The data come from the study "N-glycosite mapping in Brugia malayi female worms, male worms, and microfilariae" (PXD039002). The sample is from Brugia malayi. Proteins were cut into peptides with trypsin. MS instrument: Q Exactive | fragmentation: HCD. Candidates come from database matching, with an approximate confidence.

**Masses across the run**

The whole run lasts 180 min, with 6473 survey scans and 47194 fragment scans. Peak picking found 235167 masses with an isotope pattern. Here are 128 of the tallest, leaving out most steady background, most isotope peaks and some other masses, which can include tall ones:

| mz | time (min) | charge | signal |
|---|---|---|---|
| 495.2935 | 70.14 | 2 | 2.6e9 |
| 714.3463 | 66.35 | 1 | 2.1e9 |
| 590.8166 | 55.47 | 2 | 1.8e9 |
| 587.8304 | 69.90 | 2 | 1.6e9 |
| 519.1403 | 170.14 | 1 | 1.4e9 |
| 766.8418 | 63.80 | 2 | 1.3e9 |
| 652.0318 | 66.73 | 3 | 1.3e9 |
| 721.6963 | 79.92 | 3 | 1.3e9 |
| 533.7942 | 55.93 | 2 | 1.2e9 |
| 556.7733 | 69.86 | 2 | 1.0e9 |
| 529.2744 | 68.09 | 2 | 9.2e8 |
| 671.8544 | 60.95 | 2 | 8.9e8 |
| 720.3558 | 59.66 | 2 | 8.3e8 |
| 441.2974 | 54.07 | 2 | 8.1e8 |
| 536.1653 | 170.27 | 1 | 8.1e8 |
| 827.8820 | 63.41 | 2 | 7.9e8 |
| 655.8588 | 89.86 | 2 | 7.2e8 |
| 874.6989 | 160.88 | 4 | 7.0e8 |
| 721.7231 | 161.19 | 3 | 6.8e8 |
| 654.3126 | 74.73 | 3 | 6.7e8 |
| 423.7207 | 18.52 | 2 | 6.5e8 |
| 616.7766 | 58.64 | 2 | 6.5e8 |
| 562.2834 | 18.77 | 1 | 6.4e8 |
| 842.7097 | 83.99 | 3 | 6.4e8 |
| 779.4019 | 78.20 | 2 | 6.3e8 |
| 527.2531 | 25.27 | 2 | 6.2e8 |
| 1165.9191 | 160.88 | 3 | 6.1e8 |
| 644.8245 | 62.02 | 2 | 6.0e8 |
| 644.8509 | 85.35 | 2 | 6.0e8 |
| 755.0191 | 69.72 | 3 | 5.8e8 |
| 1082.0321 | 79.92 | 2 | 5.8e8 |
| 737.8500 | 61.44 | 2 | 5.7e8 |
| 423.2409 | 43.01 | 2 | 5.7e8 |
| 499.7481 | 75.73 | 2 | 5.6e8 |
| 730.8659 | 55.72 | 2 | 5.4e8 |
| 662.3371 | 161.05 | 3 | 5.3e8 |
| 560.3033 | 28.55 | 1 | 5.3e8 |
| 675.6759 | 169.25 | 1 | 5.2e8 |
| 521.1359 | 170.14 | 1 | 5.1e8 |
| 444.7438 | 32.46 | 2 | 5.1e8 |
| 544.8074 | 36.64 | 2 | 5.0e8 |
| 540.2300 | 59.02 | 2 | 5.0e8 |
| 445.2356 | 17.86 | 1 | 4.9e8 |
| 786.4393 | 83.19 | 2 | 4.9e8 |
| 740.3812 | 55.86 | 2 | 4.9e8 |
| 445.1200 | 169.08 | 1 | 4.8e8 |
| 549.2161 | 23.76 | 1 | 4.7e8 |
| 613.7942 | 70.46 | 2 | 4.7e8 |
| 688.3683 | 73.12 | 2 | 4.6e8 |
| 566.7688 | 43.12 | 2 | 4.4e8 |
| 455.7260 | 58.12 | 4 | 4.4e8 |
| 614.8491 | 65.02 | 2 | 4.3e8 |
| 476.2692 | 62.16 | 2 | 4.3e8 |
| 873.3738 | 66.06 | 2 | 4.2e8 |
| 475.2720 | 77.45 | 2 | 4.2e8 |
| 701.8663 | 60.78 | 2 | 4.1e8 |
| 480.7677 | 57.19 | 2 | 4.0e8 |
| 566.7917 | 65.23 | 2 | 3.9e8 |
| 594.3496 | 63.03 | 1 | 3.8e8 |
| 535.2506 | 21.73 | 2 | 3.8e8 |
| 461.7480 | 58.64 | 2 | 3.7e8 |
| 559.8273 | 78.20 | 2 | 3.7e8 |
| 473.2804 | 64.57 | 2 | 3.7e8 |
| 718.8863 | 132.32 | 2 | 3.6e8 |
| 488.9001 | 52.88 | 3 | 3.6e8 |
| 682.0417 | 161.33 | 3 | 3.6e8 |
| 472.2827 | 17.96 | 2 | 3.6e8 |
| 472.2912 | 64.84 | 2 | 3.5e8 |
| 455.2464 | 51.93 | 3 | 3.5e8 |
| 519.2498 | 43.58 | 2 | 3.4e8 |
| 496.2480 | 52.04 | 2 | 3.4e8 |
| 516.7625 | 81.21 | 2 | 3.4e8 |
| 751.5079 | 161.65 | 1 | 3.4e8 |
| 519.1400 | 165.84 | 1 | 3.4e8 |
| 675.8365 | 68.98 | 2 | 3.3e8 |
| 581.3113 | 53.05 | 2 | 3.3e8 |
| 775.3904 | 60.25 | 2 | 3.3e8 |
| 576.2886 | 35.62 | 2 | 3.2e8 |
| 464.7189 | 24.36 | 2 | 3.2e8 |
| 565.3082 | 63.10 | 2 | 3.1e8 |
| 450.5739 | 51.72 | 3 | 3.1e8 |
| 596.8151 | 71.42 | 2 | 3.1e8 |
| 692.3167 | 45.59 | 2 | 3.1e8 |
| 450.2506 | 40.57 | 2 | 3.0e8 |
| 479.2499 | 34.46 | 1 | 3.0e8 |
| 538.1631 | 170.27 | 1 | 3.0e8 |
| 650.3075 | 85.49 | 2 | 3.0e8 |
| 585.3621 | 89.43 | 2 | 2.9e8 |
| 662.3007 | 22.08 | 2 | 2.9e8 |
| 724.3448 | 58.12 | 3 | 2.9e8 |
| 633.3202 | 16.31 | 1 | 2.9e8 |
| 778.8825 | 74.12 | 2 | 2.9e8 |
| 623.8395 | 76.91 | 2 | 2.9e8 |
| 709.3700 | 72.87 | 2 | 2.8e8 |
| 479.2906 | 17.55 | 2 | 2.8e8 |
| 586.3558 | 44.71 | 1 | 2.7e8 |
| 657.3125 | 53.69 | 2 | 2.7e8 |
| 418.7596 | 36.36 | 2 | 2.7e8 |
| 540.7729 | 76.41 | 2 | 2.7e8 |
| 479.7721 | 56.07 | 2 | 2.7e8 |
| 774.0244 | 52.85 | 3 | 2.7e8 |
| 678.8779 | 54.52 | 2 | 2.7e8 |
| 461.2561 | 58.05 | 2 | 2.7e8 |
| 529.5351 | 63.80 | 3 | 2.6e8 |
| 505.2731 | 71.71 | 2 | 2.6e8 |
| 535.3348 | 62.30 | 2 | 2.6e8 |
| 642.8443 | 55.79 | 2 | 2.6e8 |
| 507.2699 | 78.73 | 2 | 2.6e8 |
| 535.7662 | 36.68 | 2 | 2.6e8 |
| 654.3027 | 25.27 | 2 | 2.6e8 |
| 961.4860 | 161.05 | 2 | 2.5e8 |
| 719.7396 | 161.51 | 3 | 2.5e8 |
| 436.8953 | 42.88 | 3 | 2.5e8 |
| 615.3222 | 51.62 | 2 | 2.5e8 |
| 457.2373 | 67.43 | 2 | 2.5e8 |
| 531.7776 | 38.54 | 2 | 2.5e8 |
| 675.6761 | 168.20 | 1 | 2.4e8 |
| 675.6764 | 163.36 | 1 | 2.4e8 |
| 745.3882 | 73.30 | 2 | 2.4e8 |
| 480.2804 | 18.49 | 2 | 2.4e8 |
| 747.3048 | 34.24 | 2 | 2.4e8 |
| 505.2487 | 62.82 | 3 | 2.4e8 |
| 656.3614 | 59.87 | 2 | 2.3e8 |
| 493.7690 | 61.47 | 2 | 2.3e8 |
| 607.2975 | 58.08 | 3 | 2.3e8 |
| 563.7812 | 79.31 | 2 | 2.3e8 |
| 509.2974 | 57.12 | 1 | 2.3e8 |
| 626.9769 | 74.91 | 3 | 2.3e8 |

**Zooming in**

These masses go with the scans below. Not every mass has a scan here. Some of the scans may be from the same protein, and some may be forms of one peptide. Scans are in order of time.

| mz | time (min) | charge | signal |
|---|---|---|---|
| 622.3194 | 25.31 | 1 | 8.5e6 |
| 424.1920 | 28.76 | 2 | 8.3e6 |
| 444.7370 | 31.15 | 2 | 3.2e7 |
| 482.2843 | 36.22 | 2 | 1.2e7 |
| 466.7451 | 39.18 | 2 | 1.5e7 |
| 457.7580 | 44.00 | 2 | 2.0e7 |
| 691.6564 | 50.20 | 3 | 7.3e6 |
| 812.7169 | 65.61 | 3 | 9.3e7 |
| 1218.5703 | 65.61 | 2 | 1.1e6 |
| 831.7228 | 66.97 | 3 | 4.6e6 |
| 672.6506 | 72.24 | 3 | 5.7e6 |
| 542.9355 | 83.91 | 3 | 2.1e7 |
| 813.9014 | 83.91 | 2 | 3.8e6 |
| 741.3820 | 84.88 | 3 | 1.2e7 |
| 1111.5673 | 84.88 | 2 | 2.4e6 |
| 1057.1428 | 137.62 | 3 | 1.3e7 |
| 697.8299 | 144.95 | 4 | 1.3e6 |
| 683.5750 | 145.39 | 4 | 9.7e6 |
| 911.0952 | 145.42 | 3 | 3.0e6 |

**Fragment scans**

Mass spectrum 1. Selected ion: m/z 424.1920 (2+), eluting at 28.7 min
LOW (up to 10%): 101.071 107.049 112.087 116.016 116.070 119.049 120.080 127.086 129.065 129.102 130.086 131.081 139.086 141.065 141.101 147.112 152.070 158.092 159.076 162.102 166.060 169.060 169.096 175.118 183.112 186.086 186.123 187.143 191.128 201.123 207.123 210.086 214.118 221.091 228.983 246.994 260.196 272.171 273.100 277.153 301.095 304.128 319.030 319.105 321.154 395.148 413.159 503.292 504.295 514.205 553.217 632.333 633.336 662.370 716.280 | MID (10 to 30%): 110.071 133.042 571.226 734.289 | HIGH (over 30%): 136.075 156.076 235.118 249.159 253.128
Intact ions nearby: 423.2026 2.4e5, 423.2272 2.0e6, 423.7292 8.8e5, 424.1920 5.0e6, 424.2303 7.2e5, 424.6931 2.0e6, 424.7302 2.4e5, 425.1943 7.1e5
Peak assignments: y1 at 156.076 | y2 at 253.128 | y3 at 413.159 | y4 at 514.205 | y5 at 571.226 | y6 at 734.289 | b2 at 277.153 | y2-H2O at 235.118 | y3-H2O at 395.148 | y5-H2O at 553.217 | y6-H2O at 716.280 | a2 at 249.159 | internal-GT-CO at 131.081 | internal-GT-H2O at 141.065 | internal-GT at 159.076 | internal-YG at 221.091 | internal-GTC[+57.0215]-H2O at 301.095 | internal-GTC[+57.0215] at 319.105 | imm. H at 110.071 | imm. C(cam) at 133.042 | imm. Y at 136.075
Proposed peptides: {"LYGTC[+57.0215]PH": "almost certain"}
Source protein: Asparagine--tRNA ligase, cytoplasmic (Bma-nars-1.6, A0A4E9FJW9)

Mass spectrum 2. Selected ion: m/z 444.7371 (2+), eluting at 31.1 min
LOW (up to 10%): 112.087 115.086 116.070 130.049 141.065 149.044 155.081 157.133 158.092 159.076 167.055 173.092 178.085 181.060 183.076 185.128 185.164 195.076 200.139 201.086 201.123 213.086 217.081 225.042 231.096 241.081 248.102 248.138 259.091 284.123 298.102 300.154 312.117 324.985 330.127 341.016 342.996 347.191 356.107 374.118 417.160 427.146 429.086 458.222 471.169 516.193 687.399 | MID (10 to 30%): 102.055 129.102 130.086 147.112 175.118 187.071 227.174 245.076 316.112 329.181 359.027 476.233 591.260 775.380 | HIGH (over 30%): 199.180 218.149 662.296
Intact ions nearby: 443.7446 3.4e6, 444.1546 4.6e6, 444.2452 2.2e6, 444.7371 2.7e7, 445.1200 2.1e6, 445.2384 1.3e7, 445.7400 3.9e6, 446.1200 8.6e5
Peak assignments: y1 at 147.112 | y2 at 218.149 | y3 at 347.191 | y4 at 476.233 | y5 at 591.260 | y6 at 662.296 | y7 at 775.380 | b2 at 227.174 | y1-H2O at 129.102 | y1-NH3 at 130.086 | y2-H2O at 200.139 | y2-NH3 at 201.123 | y3-H2O at 329.181 | y4-H2O at 458.222 | a2 at 199.180 | internal-LA-CO at 157.133 | internal-AD-CO at 159.076 | internal-EA-CO at 173.092 | internal-EA-H2O at 183.076 | internal-LA at 185.128 | internal-AD at 187.071 | internal-EA at 201.086 | internal-DE-CO at 217.081 | internal-EE-CO at 231.096 | internal-EE-H2O at 241.081 | internal-DE at 245.076 | internal-EE at 259.091 | internal-ADE-H2O at 298.102 | internal-LAD at 300.154 | internal-EEA-H2O at 312.117 | internal-ADE at 316.112 | internal-EEA at 330.127 | internal-DEE-H2O at 356.107 | internal-DEE at 374.118 | imm. E at 102.055
Proposed peptides: {"LLADEEAK": "almost certain"}
Source protein: Asparagine--tRNA ligase, cytoplasmic (Bma-nars-1.6, A0A4E9FJW9)

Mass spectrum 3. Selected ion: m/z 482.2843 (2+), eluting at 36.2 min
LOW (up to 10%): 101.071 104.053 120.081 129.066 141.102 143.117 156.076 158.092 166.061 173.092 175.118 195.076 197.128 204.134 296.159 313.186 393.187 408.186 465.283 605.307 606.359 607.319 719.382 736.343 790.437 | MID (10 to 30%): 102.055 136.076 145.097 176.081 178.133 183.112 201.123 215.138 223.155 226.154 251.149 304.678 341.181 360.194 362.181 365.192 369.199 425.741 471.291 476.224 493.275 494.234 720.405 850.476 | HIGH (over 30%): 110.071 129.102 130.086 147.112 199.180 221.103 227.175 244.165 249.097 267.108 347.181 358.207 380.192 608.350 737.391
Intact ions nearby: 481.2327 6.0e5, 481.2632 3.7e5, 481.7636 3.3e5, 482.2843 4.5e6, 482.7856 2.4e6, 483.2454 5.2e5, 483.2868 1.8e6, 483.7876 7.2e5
Peak assignments: y1 at 147.112 | y2 at 244.165 | y3 at 358.207 | y4 at 471.291 | y5 at 608.350 | y5^2 at 304.678 | y6 at 737.391 | y6^2 at 369.199 | y7 at 850.476 | y7^2 at 425.741 | b2 at 227.175 | b4 at 493.275 | b5 at 606.359 | b6 at 720.405 | y1-H2O at 129.102 | y1-NH3 at 130.086 | y2-H2O at 226.154 | y3-NH3 at 341.181 | y6-H2O at 719.382 | y6-H2O^2 at 360.194 | a2 at 199.180 | a4 at 465.283 | internal-HI-CO at 223.155 | internal-EH-H2O at 249.097 | internal-HI at 251.149 | internal-EH at 267.108 | internal-LEH-H2O at 362.181 | internal-HIN at 365.192 | internal-LEH at 380.192 | internal-EHIN at 494.234 | imm. E at 102.055 | imm. H at 110.071
Proposed peptides: {"LLEHINPK": "almost certain"}
Source protein: Asparagine--tRNA ligase, cytoplasmic (Bma-nars-1.6, A0A4E9FJW9)

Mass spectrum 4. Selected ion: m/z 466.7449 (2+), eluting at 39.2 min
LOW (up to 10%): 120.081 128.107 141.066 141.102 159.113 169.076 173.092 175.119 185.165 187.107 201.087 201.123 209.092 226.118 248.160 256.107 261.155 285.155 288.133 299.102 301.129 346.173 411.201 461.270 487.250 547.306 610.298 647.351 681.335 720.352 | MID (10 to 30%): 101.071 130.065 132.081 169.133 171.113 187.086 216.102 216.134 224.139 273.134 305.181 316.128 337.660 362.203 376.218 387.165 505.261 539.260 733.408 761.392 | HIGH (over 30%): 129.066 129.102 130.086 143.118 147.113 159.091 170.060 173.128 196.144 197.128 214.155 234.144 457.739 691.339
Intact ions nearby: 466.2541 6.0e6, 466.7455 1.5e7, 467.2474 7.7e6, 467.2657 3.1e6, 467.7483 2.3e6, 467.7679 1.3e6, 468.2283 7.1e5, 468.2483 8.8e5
Peak assignments: y1 at 147.113 | y2 at 234.144 | y3 at 305.181 | y4 at 376.218 | y5 at 505.261 | y6 at 691.339 | y6^2 at 346.173 | y1-H2O at 129.102 | y1-NH3 at 130.086 | y2-H2O at 216.134 | y5-H2O at 487.250 | y6-NH3^2 at 337.660 | b2-H2O at 224.139 | b3-NH3 at 411.201 | b4-H2O at 539.260 | b5-H2O at 610.298 | b6-H2O at 681.335 | a1 at 101.071 | a2 at 214.155 | precursor-H2O^2 at 457.739 | internal-EA-CO at 173.092 | internal-EA at 201.087 | internal-WE-CO at 288.133 | internal-WE at 316.128 | internal-WEA at 387.165 | imm. W at 159.091
Proposed peptides: {"QIWEAASK": "almost certain"}
Source protein: Asparagine--tRNA ligase, cytoplasmic (Bma-nars-1.6, A0A4E9FJW9)
Likely co-fragmented peptide: AVNWVTNK, charge 2, m/z 466.25; its peaks: b2 at 171.113 | y2 at 261.155 | b3 at 285.155 | y3 at 362.203 | y4 at 461.270 | y5 at 647.351 | y6 at 761.392

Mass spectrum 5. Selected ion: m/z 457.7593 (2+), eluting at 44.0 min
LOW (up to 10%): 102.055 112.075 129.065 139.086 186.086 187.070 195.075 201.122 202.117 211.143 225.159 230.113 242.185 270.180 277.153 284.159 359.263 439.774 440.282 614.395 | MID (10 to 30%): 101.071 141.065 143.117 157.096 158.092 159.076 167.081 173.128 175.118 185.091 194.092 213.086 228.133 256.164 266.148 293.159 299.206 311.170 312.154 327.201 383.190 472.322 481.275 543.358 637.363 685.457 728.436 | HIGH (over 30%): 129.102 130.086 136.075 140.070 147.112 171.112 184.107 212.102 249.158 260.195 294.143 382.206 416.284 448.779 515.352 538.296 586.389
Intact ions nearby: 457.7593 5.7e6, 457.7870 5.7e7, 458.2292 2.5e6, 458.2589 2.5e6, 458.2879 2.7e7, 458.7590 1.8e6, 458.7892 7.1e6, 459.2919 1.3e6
Peak assignments: y1 at 175.118 | y4 at 472.322 | y5 at 543.358 | y6 at 614.395 | y7 at 728.436 | b2 at 187.070 | y1-NH3 at 158.092 | a2 at 159.076 | imm. E at 102.055
Proposed peptides: {"GENAAALLR": "highly likely"}
Source protein: Asparagine--tRNA ligase, cytoplasmic (Bma-nars-1.6, A0A4E9FJW9)

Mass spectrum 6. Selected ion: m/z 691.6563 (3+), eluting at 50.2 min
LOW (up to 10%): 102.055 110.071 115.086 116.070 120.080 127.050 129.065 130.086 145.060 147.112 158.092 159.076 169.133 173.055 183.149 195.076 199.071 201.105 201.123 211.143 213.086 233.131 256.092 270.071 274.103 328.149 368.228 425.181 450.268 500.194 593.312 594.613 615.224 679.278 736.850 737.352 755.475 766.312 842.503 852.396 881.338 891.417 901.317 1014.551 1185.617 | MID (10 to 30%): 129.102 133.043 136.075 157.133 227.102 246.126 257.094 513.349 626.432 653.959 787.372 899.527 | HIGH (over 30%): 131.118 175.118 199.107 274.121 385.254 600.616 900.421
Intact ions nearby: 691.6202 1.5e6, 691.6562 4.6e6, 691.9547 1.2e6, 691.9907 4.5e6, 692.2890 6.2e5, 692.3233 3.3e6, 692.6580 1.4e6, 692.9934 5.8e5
Peak assignments: y1 at 175.118 | y3 at 385.254 | y4 at 513.349 | y5 at 626.432 | y6 at 755.475 | y7 at 842.503 | y8 at 899.527 | y8^2 at 450.268 | y9 at 1014.551 | y11 at 1185.617 | y11^2 at 593.312 | y14^2 at 736.850 | y15^2 at 787.372 | y17^2 at 900.421 | y17^3 at 600.616 | y18^3 at 653.959 | b2 at 274.121 | y1-NH3 at 158.092 | y3-NH3 at 368.228 | y17-H2O^2 at 891.417 | a2 at 246.126 | internal-GS-H2O at 127.050 | internal-GS at 145.060 | internal-TG at 159.076 | internal-GD at 173.055 | internal-PL-CO at 183.149 | internal-PE-CO at 199.107 | internal-PL at 211.143 | internal-PE at 227.102 | internal-TGD-H2O at 256.092 | internal-TGD at 274.103 | internal-PET at 328.149 | internal-PETGD at 500.194 | internal-PETGDD at 615.224 | imm. E at 102.055 | imm. C(cam) at 133.043 | y14^2 13C at 737.352
Proposed peptides: {"IC[+57.0215]PETGDDGNDGSELKPLR": "almost certain"}
Source protein: Asparagine--tRNA ligase, cytoplasmic (Bma-nars-1.6, A0A4E9FJW9)

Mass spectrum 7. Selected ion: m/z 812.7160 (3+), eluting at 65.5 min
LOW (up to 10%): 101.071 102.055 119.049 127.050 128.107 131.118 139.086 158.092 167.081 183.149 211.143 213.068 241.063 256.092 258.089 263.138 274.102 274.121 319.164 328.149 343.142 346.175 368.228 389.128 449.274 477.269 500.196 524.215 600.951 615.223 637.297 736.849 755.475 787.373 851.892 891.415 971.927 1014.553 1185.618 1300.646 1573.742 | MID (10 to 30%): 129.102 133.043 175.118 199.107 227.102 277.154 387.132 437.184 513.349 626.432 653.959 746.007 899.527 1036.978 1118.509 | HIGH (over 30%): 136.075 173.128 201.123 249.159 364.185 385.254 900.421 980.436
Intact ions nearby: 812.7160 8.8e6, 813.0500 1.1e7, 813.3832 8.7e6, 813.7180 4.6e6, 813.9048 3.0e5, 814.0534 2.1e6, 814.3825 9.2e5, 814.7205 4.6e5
Against scan 6, this peptide measures about 363.18 Da heavier. Shared peaks include scan 6's y5, y6, y8, y9, y11, y14^2, y15^2 and y17^2. Shifted by that mass: that scan's b2 to 637.297 (b5 here).
Peak assignments: y1 at 175.118 | y3 at 385.254 | y4 at 513.349 | y5 at 626.432 | y6 at 755.475 | y8 at 899.527 | y9 at 1014.553 | y11 at 1185.618 | y12 at 1300.646 | y14^2 at 736.849 | y15 at 1573.742 | y15^2 at 787.373 | y16^2 at 851.892 | y17^2 at 900.421 | y18^2 at 980.436 | y19^2 at 1036.978 | y20^2 at 1118.509 | y20^3 at 746.007 | b2 at 201.123 | b3 at 364.185 | b4 at 477.269 | b5 at 637.297 | y1-NH3 at 158.092 | y3-NH3 at 368.228 | y17-H2O^2 at 891.415 | y18-NH3^2 at 971.927 | b3-H2O at 346.175 | a2 at 173.128 | a4 at 449.274 | internal-PL-CO at 183.149 | internal-PE-CO at 199.107 | internal-PL at 211.143 | internal-PE at 227.102 | internal-YI-CO at 249.159 | internal-TGD-H2O at 256.092 | internal-C[+57.0215]P at 258.089 | internal-VY at 263.138 | internal-TGD at 274.102 | internal-IC[+57.0215] at 274.121 | internal-YI at 277.154 | internal-PET at 328.149 | internal-C[+57.0215]PE at 387.132 | internal-TGDD at 389.128 | internal-YIC[+57.0215] at 437.184 | internal-PETGD at 500.196 | internal-PETGDD at 615.223 | imm. E at 102.055 | imm. C(cam) at 133.043 | imm. Y at 136.075
Proposed peptides: {"TVYIC[+57.0215]PETGDDGNDGSELKPLR": "almost certain"}
Source protein: Asparagine--tRNA ligase, cytoplasmic (Bma-nars-1.6, A0A4E9FJW9)

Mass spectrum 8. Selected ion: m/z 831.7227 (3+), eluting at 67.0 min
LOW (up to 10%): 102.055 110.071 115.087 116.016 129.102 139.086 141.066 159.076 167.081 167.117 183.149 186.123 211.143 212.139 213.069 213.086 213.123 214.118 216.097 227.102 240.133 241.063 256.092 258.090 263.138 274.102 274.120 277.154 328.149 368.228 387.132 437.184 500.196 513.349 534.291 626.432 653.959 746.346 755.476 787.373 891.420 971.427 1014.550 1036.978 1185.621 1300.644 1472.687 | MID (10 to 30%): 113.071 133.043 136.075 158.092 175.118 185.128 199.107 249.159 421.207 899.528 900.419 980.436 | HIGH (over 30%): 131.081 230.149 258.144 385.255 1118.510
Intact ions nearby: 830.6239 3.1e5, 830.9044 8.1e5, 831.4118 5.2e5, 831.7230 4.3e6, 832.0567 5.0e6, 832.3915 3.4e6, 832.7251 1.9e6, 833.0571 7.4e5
Relative to scan 7, the neutral mass is about 57.02 Da heavier. Recurring here: scan 7's y9, y11, y12, y15^2, y17^2, y18^2, y19^2 and y20^2. Shifted by that mass: that scan's b2 to 258.144, b3 to 421.207, b4 to 534.291.
Peak assignments: y1 at 175.118 | y3 at 385.255 | y4 at 513.349 | y5 at 626.432 | y6 at 755.476 | y8 at 899.528 | y9 at 1014.550 | y11 at 1185.621 | y12 at 1300.644 | y14 at 1472.687 | y15^2 at 787.373 | y17^2 at 900.419 | y18^2 at 980.436 | y19^2 at 1036.978 | y20^2 at 1118.510 | b1 at 159.076 | b2 at 258.144 | b3 at 421.207 | b4 at 534.291 | y1-NH3 at 158.092 | y3-NH3 at 368.228 | y17-H2O^2 at 891.420 | y18-H2O^2 at 971.427 | b2-H2O at 240.133 | a1 at 131.081 | a2 at 230.149 | internal-PL-CO at 183.149 | internal-PE-CO at 199.107 | internal-PL at 211.143 | internal-PE at 227.102 | internal-YI-CO at 249.159 | internal-TGD-H2O at 256.092 | internal-C[+57.0215]P at 258.090 | internal-VY at 263.138 | internal-TGD at 274.102 | internal-IC[+57.0215] at 274.120 | internal-YI at 277.154 | internal-PET at 328.149 | internal-C[+57.0215]PE at 387.132 | internal-YIC[+57.0215] at 437.184 | internal-PETGD at 500.196 | imm. E at 102.055 | imm. C(cam) at 133.043 | imm. Y at 136.075
Proposed peptides: {"[+57.0215]-TVYIC[+57.0215]PETGDDGNDGSELKPLR": "highly likely"}
Source protein: Asparagine--tRNA ligase, cytoplasmic (Bma-nars-1.6, A0A4E9FJW9)

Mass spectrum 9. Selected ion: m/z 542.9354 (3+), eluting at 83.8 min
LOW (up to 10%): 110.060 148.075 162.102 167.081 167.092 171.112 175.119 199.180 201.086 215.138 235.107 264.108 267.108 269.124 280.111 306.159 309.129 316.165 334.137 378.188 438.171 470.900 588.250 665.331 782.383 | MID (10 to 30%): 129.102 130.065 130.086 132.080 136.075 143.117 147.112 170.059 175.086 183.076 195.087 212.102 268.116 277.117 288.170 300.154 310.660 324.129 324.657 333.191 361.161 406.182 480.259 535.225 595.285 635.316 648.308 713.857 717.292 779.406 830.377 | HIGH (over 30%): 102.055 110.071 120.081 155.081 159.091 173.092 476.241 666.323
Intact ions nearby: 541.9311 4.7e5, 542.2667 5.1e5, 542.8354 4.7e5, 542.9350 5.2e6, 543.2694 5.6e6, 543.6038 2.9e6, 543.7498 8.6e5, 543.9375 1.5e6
Peak assignments: y1 at 147.112 | y2 at 333.191 | y3 at 480.259 | y4 at 595.285 | y5 at 666.323 | y6 at 779.406 | y11^2 at 665.331 | y12^2 at 713.857 | y12^3 at 476.241 | b2 at 201.086 | y1-H2O at 129.102 | y1-NH3 at 130.086 | y2-NH3 at 316.165 | y5-H2O at 648.308 | y5-H2O^2 at 324.657 | b2-H2O at 183.076 | b6-H2O at 588.250 | b7-H2O at 717.292 | b8-H2O at 830.377 | a1 at 102.055 | a2 at 173.092 | internal-GH-CO at 167.092 | internal-GH at 195.087 | internal-PN at 212.102 | internal-HE at 267.108 | internal-PNG at 269.124 | internal-IAD at 300.154 | internal-NGH at 309.129 | internal-GHE at 324.129 | internal-ADF at 334.137 | internal-PNGH at 406.182 | internal-NGHE at 438.171 | internal-PNGHE at 535.225 | imm. H at 110.071 | imm. F at 120.081 | imm. W at 159.091
Proposed peptides: {"EAPNGHELIADFWK": "almost certain"}
Source protein: Asparagine--tRNA ligase, cytoplasmic (Bma-nars-1.6, A0A4E9FJW9)

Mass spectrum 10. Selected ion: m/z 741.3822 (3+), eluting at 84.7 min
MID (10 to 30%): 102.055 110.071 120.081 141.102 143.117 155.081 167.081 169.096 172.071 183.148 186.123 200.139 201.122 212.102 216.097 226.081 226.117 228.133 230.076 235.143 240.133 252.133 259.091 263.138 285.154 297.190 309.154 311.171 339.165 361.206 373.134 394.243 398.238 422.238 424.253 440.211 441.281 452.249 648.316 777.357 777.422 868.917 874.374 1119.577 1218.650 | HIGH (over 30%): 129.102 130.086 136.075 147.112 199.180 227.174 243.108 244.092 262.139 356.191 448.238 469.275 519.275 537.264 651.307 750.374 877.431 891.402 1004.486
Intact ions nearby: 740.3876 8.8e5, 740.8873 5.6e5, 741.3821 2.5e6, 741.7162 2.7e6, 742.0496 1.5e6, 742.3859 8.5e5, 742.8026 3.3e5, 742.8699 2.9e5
Peak assignments: y1 at 147.112 | y2 at 262.139 | y3 at 361.206 | y4 at 448.238 | y5 at 519.275 | y6 at 648.316 | y7 at 777.357 | y8 at 891.402 | y9 at 1004.486 | y17^2 at 877.431 | b2 at 227.174 | b4 at 398.238 | b5 at 469.275 | b9 at 777.422 | b12 at 1119.577 | b13 at 1218.650 | y1-H2O at 129.102 | y1-NH3 at 130.086 | y8-NH3 at 874.374 | y17-NH3^2 at 868.917 | b5-NH3 at 452.249 | a2 at 199.180 | a5 at 441.281 | internal-AP-CO at 141.102 | internal-PG at 155.081 | internal-AP at 169.096 | internal-GN at 172.071 | internal-LN-CO at 200.139 | internal-PGG at 212.102 | internal-NE-CO at 216.097 | internal-NE-H2O at 226.081 | internal-LN at 228.133 | internal-DN at 230.076 | internal-GNA at 243.108 | internal-NE at 244.092 | internal-PPG at 252.133 | internal-EE at 259.091 | internal-IGN at 285.154 | internal-PPGG at 309.154 | internal-IGNA at 356.191 | internal-NEE at 373.134 | internal-PPGGI at 422.238 | internal-PGGID at 440.211 | internal-PPGGID at 537.264 | imm. E at 102.055
Proposed peptides: {"IIGNAPPGGIDNVLNEEASVDK": "almost certain"}
Source protein: Asparagine--tRNA ligase, cytoplasmic (Bma-nars-1.6, A0A4E9FJW9)

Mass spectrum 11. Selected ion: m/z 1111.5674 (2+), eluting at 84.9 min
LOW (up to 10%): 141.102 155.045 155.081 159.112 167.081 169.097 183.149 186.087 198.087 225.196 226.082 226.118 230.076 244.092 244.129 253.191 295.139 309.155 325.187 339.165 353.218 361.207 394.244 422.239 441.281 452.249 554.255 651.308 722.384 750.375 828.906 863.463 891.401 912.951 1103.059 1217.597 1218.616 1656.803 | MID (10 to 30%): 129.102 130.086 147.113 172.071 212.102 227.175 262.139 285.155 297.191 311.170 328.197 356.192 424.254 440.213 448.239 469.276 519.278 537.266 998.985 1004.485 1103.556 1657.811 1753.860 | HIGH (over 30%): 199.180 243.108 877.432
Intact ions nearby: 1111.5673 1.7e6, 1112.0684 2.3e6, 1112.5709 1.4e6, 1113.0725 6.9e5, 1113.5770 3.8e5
Same neutral mass as scan 10, at another charge and at about the same time. Recurring here: scan 10's y1, y2, y3, y4, y5, y8, y9 and y17^2.
Peak assignments: y1 at 147.113 | y2 at 262.139 | y3 at 361.207 | y4 at 448.239 | y5 at 519.278 | y8 at 891.401 | y9 at 1004.485 | y10 at 1103.556 | y11 at 1217.597 | y16 at 1656.803 | y16^2 at 828.906 | y17 at 1753.860 | y17^2 at 877.432 | y18^2 at 912.951 | b2 at 227.175 | b5 at 469.276 | y1-H2O at 129.102 | y1-NH3 at 130.086 | y2-H2O at 244.129 | b5-NH3 at 452.249 | a2 at 199.180 | a5 at 441.281 | precursor-NH3^2 at 1103.059 | internal-AP-CO at 141.102 | internal-PG at 155.081 | internal-AP at 169.097 | internal-GN at 172.071 | internal-NA at 186.087 | internal-PGG at 212.102 | internal-NE-H2O at 226.082 | internal-DN at 230.076 | internal-GNA at 243.108 | internal-NE at 244.092 | internal-IGN at 285.155 | internal-PPGG at 309.155 | internal-PGGI at 325.187 | internal-IGNA at 356.192 | internal-PPGGI at 422.239 | internal-PGGID at 440.213 | internal-PPGGID at 537.266 | internal-PGGIDN at 554.255 | y16 13C at 1657.811
Proposed peptides: {"IIGNAPPGGIDNVLNEEASVDK": "almost certain"}
Source protein: Asparagine--tRNA ligase, cytoplasmic (Bma-nars-1.6, A0A4E9FJW9)

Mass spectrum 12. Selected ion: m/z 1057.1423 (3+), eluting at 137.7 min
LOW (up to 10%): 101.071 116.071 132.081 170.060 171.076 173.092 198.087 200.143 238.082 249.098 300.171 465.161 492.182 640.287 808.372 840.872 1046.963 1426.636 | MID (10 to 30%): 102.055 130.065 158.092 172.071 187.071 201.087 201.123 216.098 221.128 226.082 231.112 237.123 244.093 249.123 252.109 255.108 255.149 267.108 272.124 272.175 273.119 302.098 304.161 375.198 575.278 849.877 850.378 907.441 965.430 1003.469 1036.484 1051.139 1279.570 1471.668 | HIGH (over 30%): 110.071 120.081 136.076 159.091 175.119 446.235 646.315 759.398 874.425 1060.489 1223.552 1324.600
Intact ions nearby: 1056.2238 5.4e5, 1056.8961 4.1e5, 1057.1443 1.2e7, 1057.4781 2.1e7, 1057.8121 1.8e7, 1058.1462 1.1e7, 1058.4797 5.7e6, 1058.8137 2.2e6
Peak assignments: y1 at 175.119 | y2 at 304.161 | y3 at 375.198 | y4 at 446.235 | y5 at 575.278 | y6 at 646.315 | y7 at 759.398 | y8 at 874.425 | y9 at 1003.469 | y10 at 1060.489 | y11 at 1223.552 | y12 at 1324.600 | y13 at 1471.668 | b2 at 300.171 | b6 at 808.372 | b7 at 907.441 | b8 at 1036.484 | b10 at 1279.570 | b10^2 at 640.287 | b11 at 1426.636 | b14^2 at 849.877 | y1-NH3 at 158.092 | b14-H2O^2 at 840.872 | b16-NH3^2 at 965.430 | b17-NH3^2 at 1046.963 | a2 at 272.175 | precursor-H2O^3 at 1051.139 | internal-GN at 172.071 | internal-AE-CO at 173.092 | internal-GE at 187.071 | internal-NT-H2O at 198.087 | internal-AE at 201.087 | internal-NT at 216.098 | internal-TF-CO at 221.128 | internal-EN-H2O at 226.082 | internal-TF-H2O at 231.112 | internal-EN at 244.093 | internal-EH-H2O at 249.098 | internal-TF at 249.123 | internal-HN at 252.109 | internal-GNT-H2O at 255.108 | internal-EH at 267.108 | internal-AEA at 272.124 | internal-GNT at 273.119 | internal-GED at 302.098 | internal-YGED at 465.161 | imm. Q at 101.071 | imm. E at 102.055 | imm. H at 110.071 | imm. F at 120.081 | imm. Y at 136.076 | imm. W at 159.091 | b14^2 13C at 850.378
Proposed peptides: {"WLQEHNVENEFGNTFTYGEDIAEAAER": "almost certain"}
Source protein: Asparagine--tRNA ligase, cytoplasmic (Bma-nars-1.6, A0A4E9FJW9)

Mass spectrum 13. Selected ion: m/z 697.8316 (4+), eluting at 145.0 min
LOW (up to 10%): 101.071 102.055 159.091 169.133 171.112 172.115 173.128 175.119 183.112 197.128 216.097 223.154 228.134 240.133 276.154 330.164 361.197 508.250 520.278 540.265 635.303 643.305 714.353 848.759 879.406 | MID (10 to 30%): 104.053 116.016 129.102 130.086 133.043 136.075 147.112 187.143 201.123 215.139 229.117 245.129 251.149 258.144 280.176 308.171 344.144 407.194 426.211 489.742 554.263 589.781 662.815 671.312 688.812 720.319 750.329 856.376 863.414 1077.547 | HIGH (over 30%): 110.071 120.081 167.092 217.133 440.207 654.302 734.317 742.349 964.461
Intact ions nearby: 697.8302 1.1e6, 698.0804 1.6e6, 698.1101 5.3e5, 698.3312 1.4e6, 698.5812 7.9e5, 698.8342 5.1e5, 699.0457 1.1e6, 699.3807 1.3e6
Peak assignments: y1 at 147.112 | y2 at 276.154 | y3 at 407.194 | y4 at 520.278 | y5 at 635.303 | y6 at 750.329 | y7 at 863.414 | y8 at 964.461 | y9 at 1077.547 | b2 at 308.171 | b4 at 508.250 | b5 at 671.312 | b6 at 742.349 | b7 at 879.406 | b7^2 at 440.207 | b8^2 at 489.742 | b9^2 at 554.263 | b10^2 at 589.781 | b11^2 at 654.302 | b12^2 at 734.317 | b14^2 at 856.376 | y1-H2O at 129.102 | y1-NH3 at 130.086 | y2-H2O at 258.144 | b3-H2O at 361.197 | a1 at 167.092 | a2 at 280.176 | a6 at 714.353 | internal-IT-CO at 187.143 | internal-IT-H2O at 197.128 | internal-VE-CO at 201.123 | internal-IT at 215.139 | internal-PF-CO at 217.133 | internal-VE at 229.117 | internal-PF at 245.129 | internal-TLD at 330.164 | internal-LDD at 344.144 | imm. E at 102.055 | imm. M at 104.053 | imm. H at 110.071 | imm. F at 120.081 | imm. C(cam) at 133.043 | imm. Y at 136.075
Proposed peptides: {"H[+57.0215]LAEYAHVEAEC[+57.0215]PFITLDDLMEK": "more likely than not", "[+57.0215]-HLAEYAHVEAEC[+57.0215]PFITLDDLMEK": "less likely"}
Source protein: Asparagine--tRNA ligase, cytoplasmic (Bma-nars-1.6, A0A4E9FJW9), if the peptide is right

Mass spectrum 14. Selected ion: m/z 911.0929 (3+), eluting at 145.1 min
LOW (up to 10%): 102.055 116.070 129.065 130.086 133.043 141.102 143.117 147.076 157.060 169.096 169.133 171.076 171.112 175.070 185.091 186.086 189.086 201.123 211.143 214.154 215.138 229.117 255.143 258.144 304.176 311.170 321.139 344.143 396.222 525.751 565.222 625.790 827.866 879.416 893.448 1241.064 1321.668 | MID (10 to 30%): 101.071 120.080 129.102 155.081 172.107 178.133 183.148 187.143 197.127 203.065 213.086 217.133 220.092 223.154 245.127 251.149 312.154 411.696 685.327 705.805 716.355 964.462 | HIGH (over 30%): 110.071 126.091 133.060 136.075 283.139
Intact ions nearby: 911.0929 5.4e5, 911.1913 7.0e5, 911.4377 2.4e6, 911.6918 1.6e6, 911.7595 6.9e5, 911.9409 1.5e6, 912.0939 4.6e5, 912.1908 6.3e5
Peak assignments: y8 at 964.462 | y11 at 1321.668 | y21^2 at 1241.064 | b2 at 251.149 | b6 at 685.327 | b7^2 at 411.696 | b9^2 at 525.751 | b11^2 at 625.790 | b12^2 at 705.805 | b14^2 at 827.866 | y1-H2O at 129.102 | y1-NH3 at 130.086 | y2-H2O at 258.144 | b3-H2O at 304.176 | a2 at 223.154 | internal-LDD at 344.143 | imm. E at 102.055 | imm. H at 110.071 | imm. F at 120.080 | imm. C(cam) at 133.043 | imm. Y at 136.075
Proposed peptides: {"HLAEYAHVEAEC[+57.0215]PFITLDDLMEK": "highly likely"}
Source protein: Asparagine--tRNA ligase, cytoplasmic (Bma-nars-1.6, A0A4E9FJW9)

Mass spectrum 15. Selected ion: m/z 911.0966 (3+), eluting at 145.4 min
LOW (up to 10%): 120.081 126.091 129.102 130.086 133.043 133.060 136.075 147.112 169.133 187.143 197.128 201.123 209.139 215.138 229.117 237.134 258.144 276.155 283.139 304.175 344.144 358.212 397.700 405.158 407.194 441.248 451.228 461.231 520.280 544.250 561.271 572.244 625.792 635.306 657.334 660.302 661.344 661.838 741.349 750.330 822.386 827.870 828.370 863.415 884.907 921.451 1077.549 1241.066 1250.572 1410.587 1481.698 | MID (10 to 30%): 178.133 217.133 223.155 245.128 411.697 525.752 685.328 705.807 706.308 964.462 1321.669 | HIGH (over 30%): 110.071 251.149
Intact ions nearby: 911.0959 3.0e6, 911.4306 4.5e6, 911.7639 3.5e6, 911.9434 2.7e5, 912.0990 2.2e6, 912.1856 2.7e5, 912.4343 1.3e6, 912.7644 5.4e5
The same precursor as scan 14 and at about the same time. Shared peaks include scan 14's b7^2, b9^2, b11^2, b12^2, b14^2, y8, y11 and y21^2.
Peak assignments: y1 at 147.112 | y2 at 276.155 | y3 at 407.194 | y4 at 520.280 | y5 at 635.306 | y6 at 750.330 | y7 at 863.415 | y8 at 964.462 | y9 at 1077.549 | y11 at 1321.669 | y12 at 1481.698 | y12^2 at 741.349 | y21^2 at 1241.066 | b2 at 251.149 | b4 at 451.228 | b6 at 685.328 | b7 at 822.386 | b7^2 at 411.697 | b8 at 921.451 | b8^2 at 461.231 | b9^2 at 525.752 | b10^2 at 561.271 | b11 at 1250.572 | b11^2 at 625.792 | b12^2 at 705.807 | b14^2 at 827.870 | y1-H2O at 129.102 | y1-NH3 at 130.086 | y2-H2O at 258.144 | b3-H2O at 304.175 | a2 at 223.155 | a6 at 657.334 | internal-IT-CO at 187.143 | internal-IT-H2O at 197.128 | internal-VE-CO at 201.123 | internal-HV-CO at 209.139 | internal-IT at 215.138 | internal-PF-CO at 217.133 | internal-VE at 229.117 | internal-HV at 237.134 | internal-PF at 245.128 | internal-LDD at 344.144 | internal-PFI at 358.212 | internal-C[+57.0215]PF at 405.158 | imm. H at 110.071 | imm. F at 120.081 | imm. C(cam) at 133.043 | imm. Y at 136.075 | b12^2 13C at 706.308 | b14^2 13C at 828.370
Proposed peptides: {"HLAEYAHVEAEC[+57.0215]PFITLDDLMEK": "almost certain"}
Source protein: Asparagine--tRNA ligase, cytoplasmic (Bma-nars-1.6, A0A4E9FJW9)

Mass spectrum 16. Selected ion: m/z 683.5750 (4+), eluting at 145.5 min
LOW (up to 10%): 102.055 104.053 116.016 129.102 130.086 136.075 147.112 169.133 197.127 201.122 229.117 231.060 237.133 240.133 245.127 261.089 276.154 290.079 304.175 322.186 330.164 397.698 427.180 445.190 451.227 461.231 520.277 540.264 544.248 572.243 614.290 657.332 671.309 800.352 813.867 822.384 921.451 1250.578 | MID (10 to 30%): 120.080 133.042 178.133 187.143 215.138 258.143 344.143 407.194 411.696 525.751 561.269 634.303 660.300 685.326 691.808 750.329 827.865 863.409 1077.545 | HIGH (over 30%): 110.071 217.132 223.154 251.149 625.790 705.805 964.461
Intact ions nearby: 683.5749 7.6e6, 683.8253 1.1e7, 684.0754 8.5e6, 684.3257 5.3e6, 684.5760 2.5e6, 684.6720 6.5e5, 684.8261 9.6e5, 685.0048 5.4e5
Same neutral mass as scan 15, at another charge and at about the same time. Recurring here: scan 15's y1, y2, y3, y4, y6, y7, y8 and y9.
Peak assignments: y1 at 147.112 | y2 at 276.154 | y3 at 407.194 | y4 at 520.277 | y6 at 750.329 | y7 at 863.409 | y8 at 964.461 | y9 at 1077.545 | b2 at 251.149 | b3 at 322.186 | b4 at 451.227 | b5 at 614.290 | b6 at 685.326 | b7 at 822.384 | b7^2 at 411.696 | b8 at 921.451 | b8^2 at 461.231 | b9^2 at 525.751 | b10^2 at 561.269 | b11 at 1250.578 | b11^2 at 625.790 | b12^2 at 705.805 | b14^2 at 827.865 | y1-H2O at 129.102 | y1-NH3 at 130.086 | y2-H2O at 258.143 | b3-H2O at 304.175 | a2 at 223.154 | a6 at 657.332 | internal-IT-CO at 187.143 | internal-IT-H2O at 197.127 | internal-VE-CO at 201.122 | internal-IT at 215.138 | internal-PF-CO at 217.132 | internal-VE at 229.117 | internal-DD at 231.060 | internal-HV at 237.133 | internal-PF at 245.127 | internal-ME at 261.089 | internal-EC[+57.0215] at 290.079 | internal-TLD at 330.164 | internal-LDD at 344.143 | internal-TLDD at 445.190 | imm. E at 102.055 | imm. M at 104.053 | imm. H at 110.071 | imm. F at 120.080 | imm. C(cam) at 133.042 | imm. Y at 136.075
Proposed peptides: {"HLAEYAHVEAEC[+57.0215]PFITLDDLMEK": "almost certain"}
Source protein: Asparagine--tRNA ligase, cytoplasmic (Bma-nars-1.6, A0A4E9FJW9)

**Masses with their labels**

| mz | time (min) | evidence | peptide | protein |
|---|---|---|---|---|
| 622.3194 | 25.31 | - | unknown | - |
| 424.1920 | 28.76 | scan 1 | LYGTC[+57.0215]PH | Bma-nars-1.6 |
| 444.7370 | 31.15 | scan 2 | LLADEEAK | Bma-nars-1.6 |
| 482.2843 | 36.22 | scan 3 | LLEHINPK | Bma-nars-1.6 |
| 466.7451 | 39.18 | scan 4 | QIWEAASK | Bma-nars-1.6 |
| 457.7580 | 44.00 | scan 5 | GENAAALLR | Bma-nars-1.6 |
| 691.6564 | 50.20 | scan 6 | IC[+57.0215]PETGDDGNDGSELKPLR | Bma-nars-1.6 |
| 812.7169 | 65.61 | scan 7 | TVYIC[+57.0215]PETGDDGNDGSELKPLR | Bma-nars-1.6 |
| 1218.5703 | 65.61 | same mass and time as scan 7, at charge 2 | TVYIC[+57.0215]PETGDDGNDGSELKPLR | Bma-nars-1.6 |
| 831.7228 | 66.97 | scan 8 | [+57.0215]-TVYIC[+57.0215]PETGDDGNDGSELKPLR | Bma-nars-1.6 |
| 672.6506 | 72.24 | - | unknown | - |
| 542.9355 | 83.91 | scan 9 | EAPNGHELIADFWK | Bma-nars-1.6 |
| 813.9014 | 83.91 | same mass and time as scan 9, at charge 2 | EAPNGHELIADFWK | Bma-nars-1.6 |
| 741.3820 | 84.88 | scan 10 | IIGNAPPGGIDNVLNEEASVDK | Bma-nars-1.6 |
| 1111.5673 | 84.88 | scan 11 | IIGNAPPGGIDNVLNEEASVDK | Bma-nars-1.6 |
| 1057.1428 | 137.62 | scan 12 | WLQEHNVENEFGNTFTYGEDIAEAAER | Bma-nars-1.6 |
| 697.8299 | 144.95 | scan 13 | H[+57.0215]LAEYAHVEAEC[+57.0215]PFITLDDLMEK (uncertain) | Bma-nars-1.6, if the peptide is right |
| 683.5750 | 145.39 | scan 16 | HLAEYAHVEAEC[+57.0215]PFITLDDLMEK | Bma-nars-1.6 |
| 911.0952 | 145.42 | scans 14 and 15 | HLAEYAHVEAEC[+57.0215]PFITLDDLMEK | Bma-nars-1.6 |

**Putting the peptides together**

- Scans 1, 2, 3, 4, 5, 6, 7, 8, 9, 10, 11, 12, 14, 15 and 16: 11 peptides of Asparagine--tRNA ligase, cytoplasmic (Bma-nars-1.6, A0A4E9FJW9). These scans cover residues 2-23, 49-56, 192-227, 238-246, 330-352, 364-371, 373-380, 399-425 and 507-513 of its 724 residues. Scan 13 may belong here too.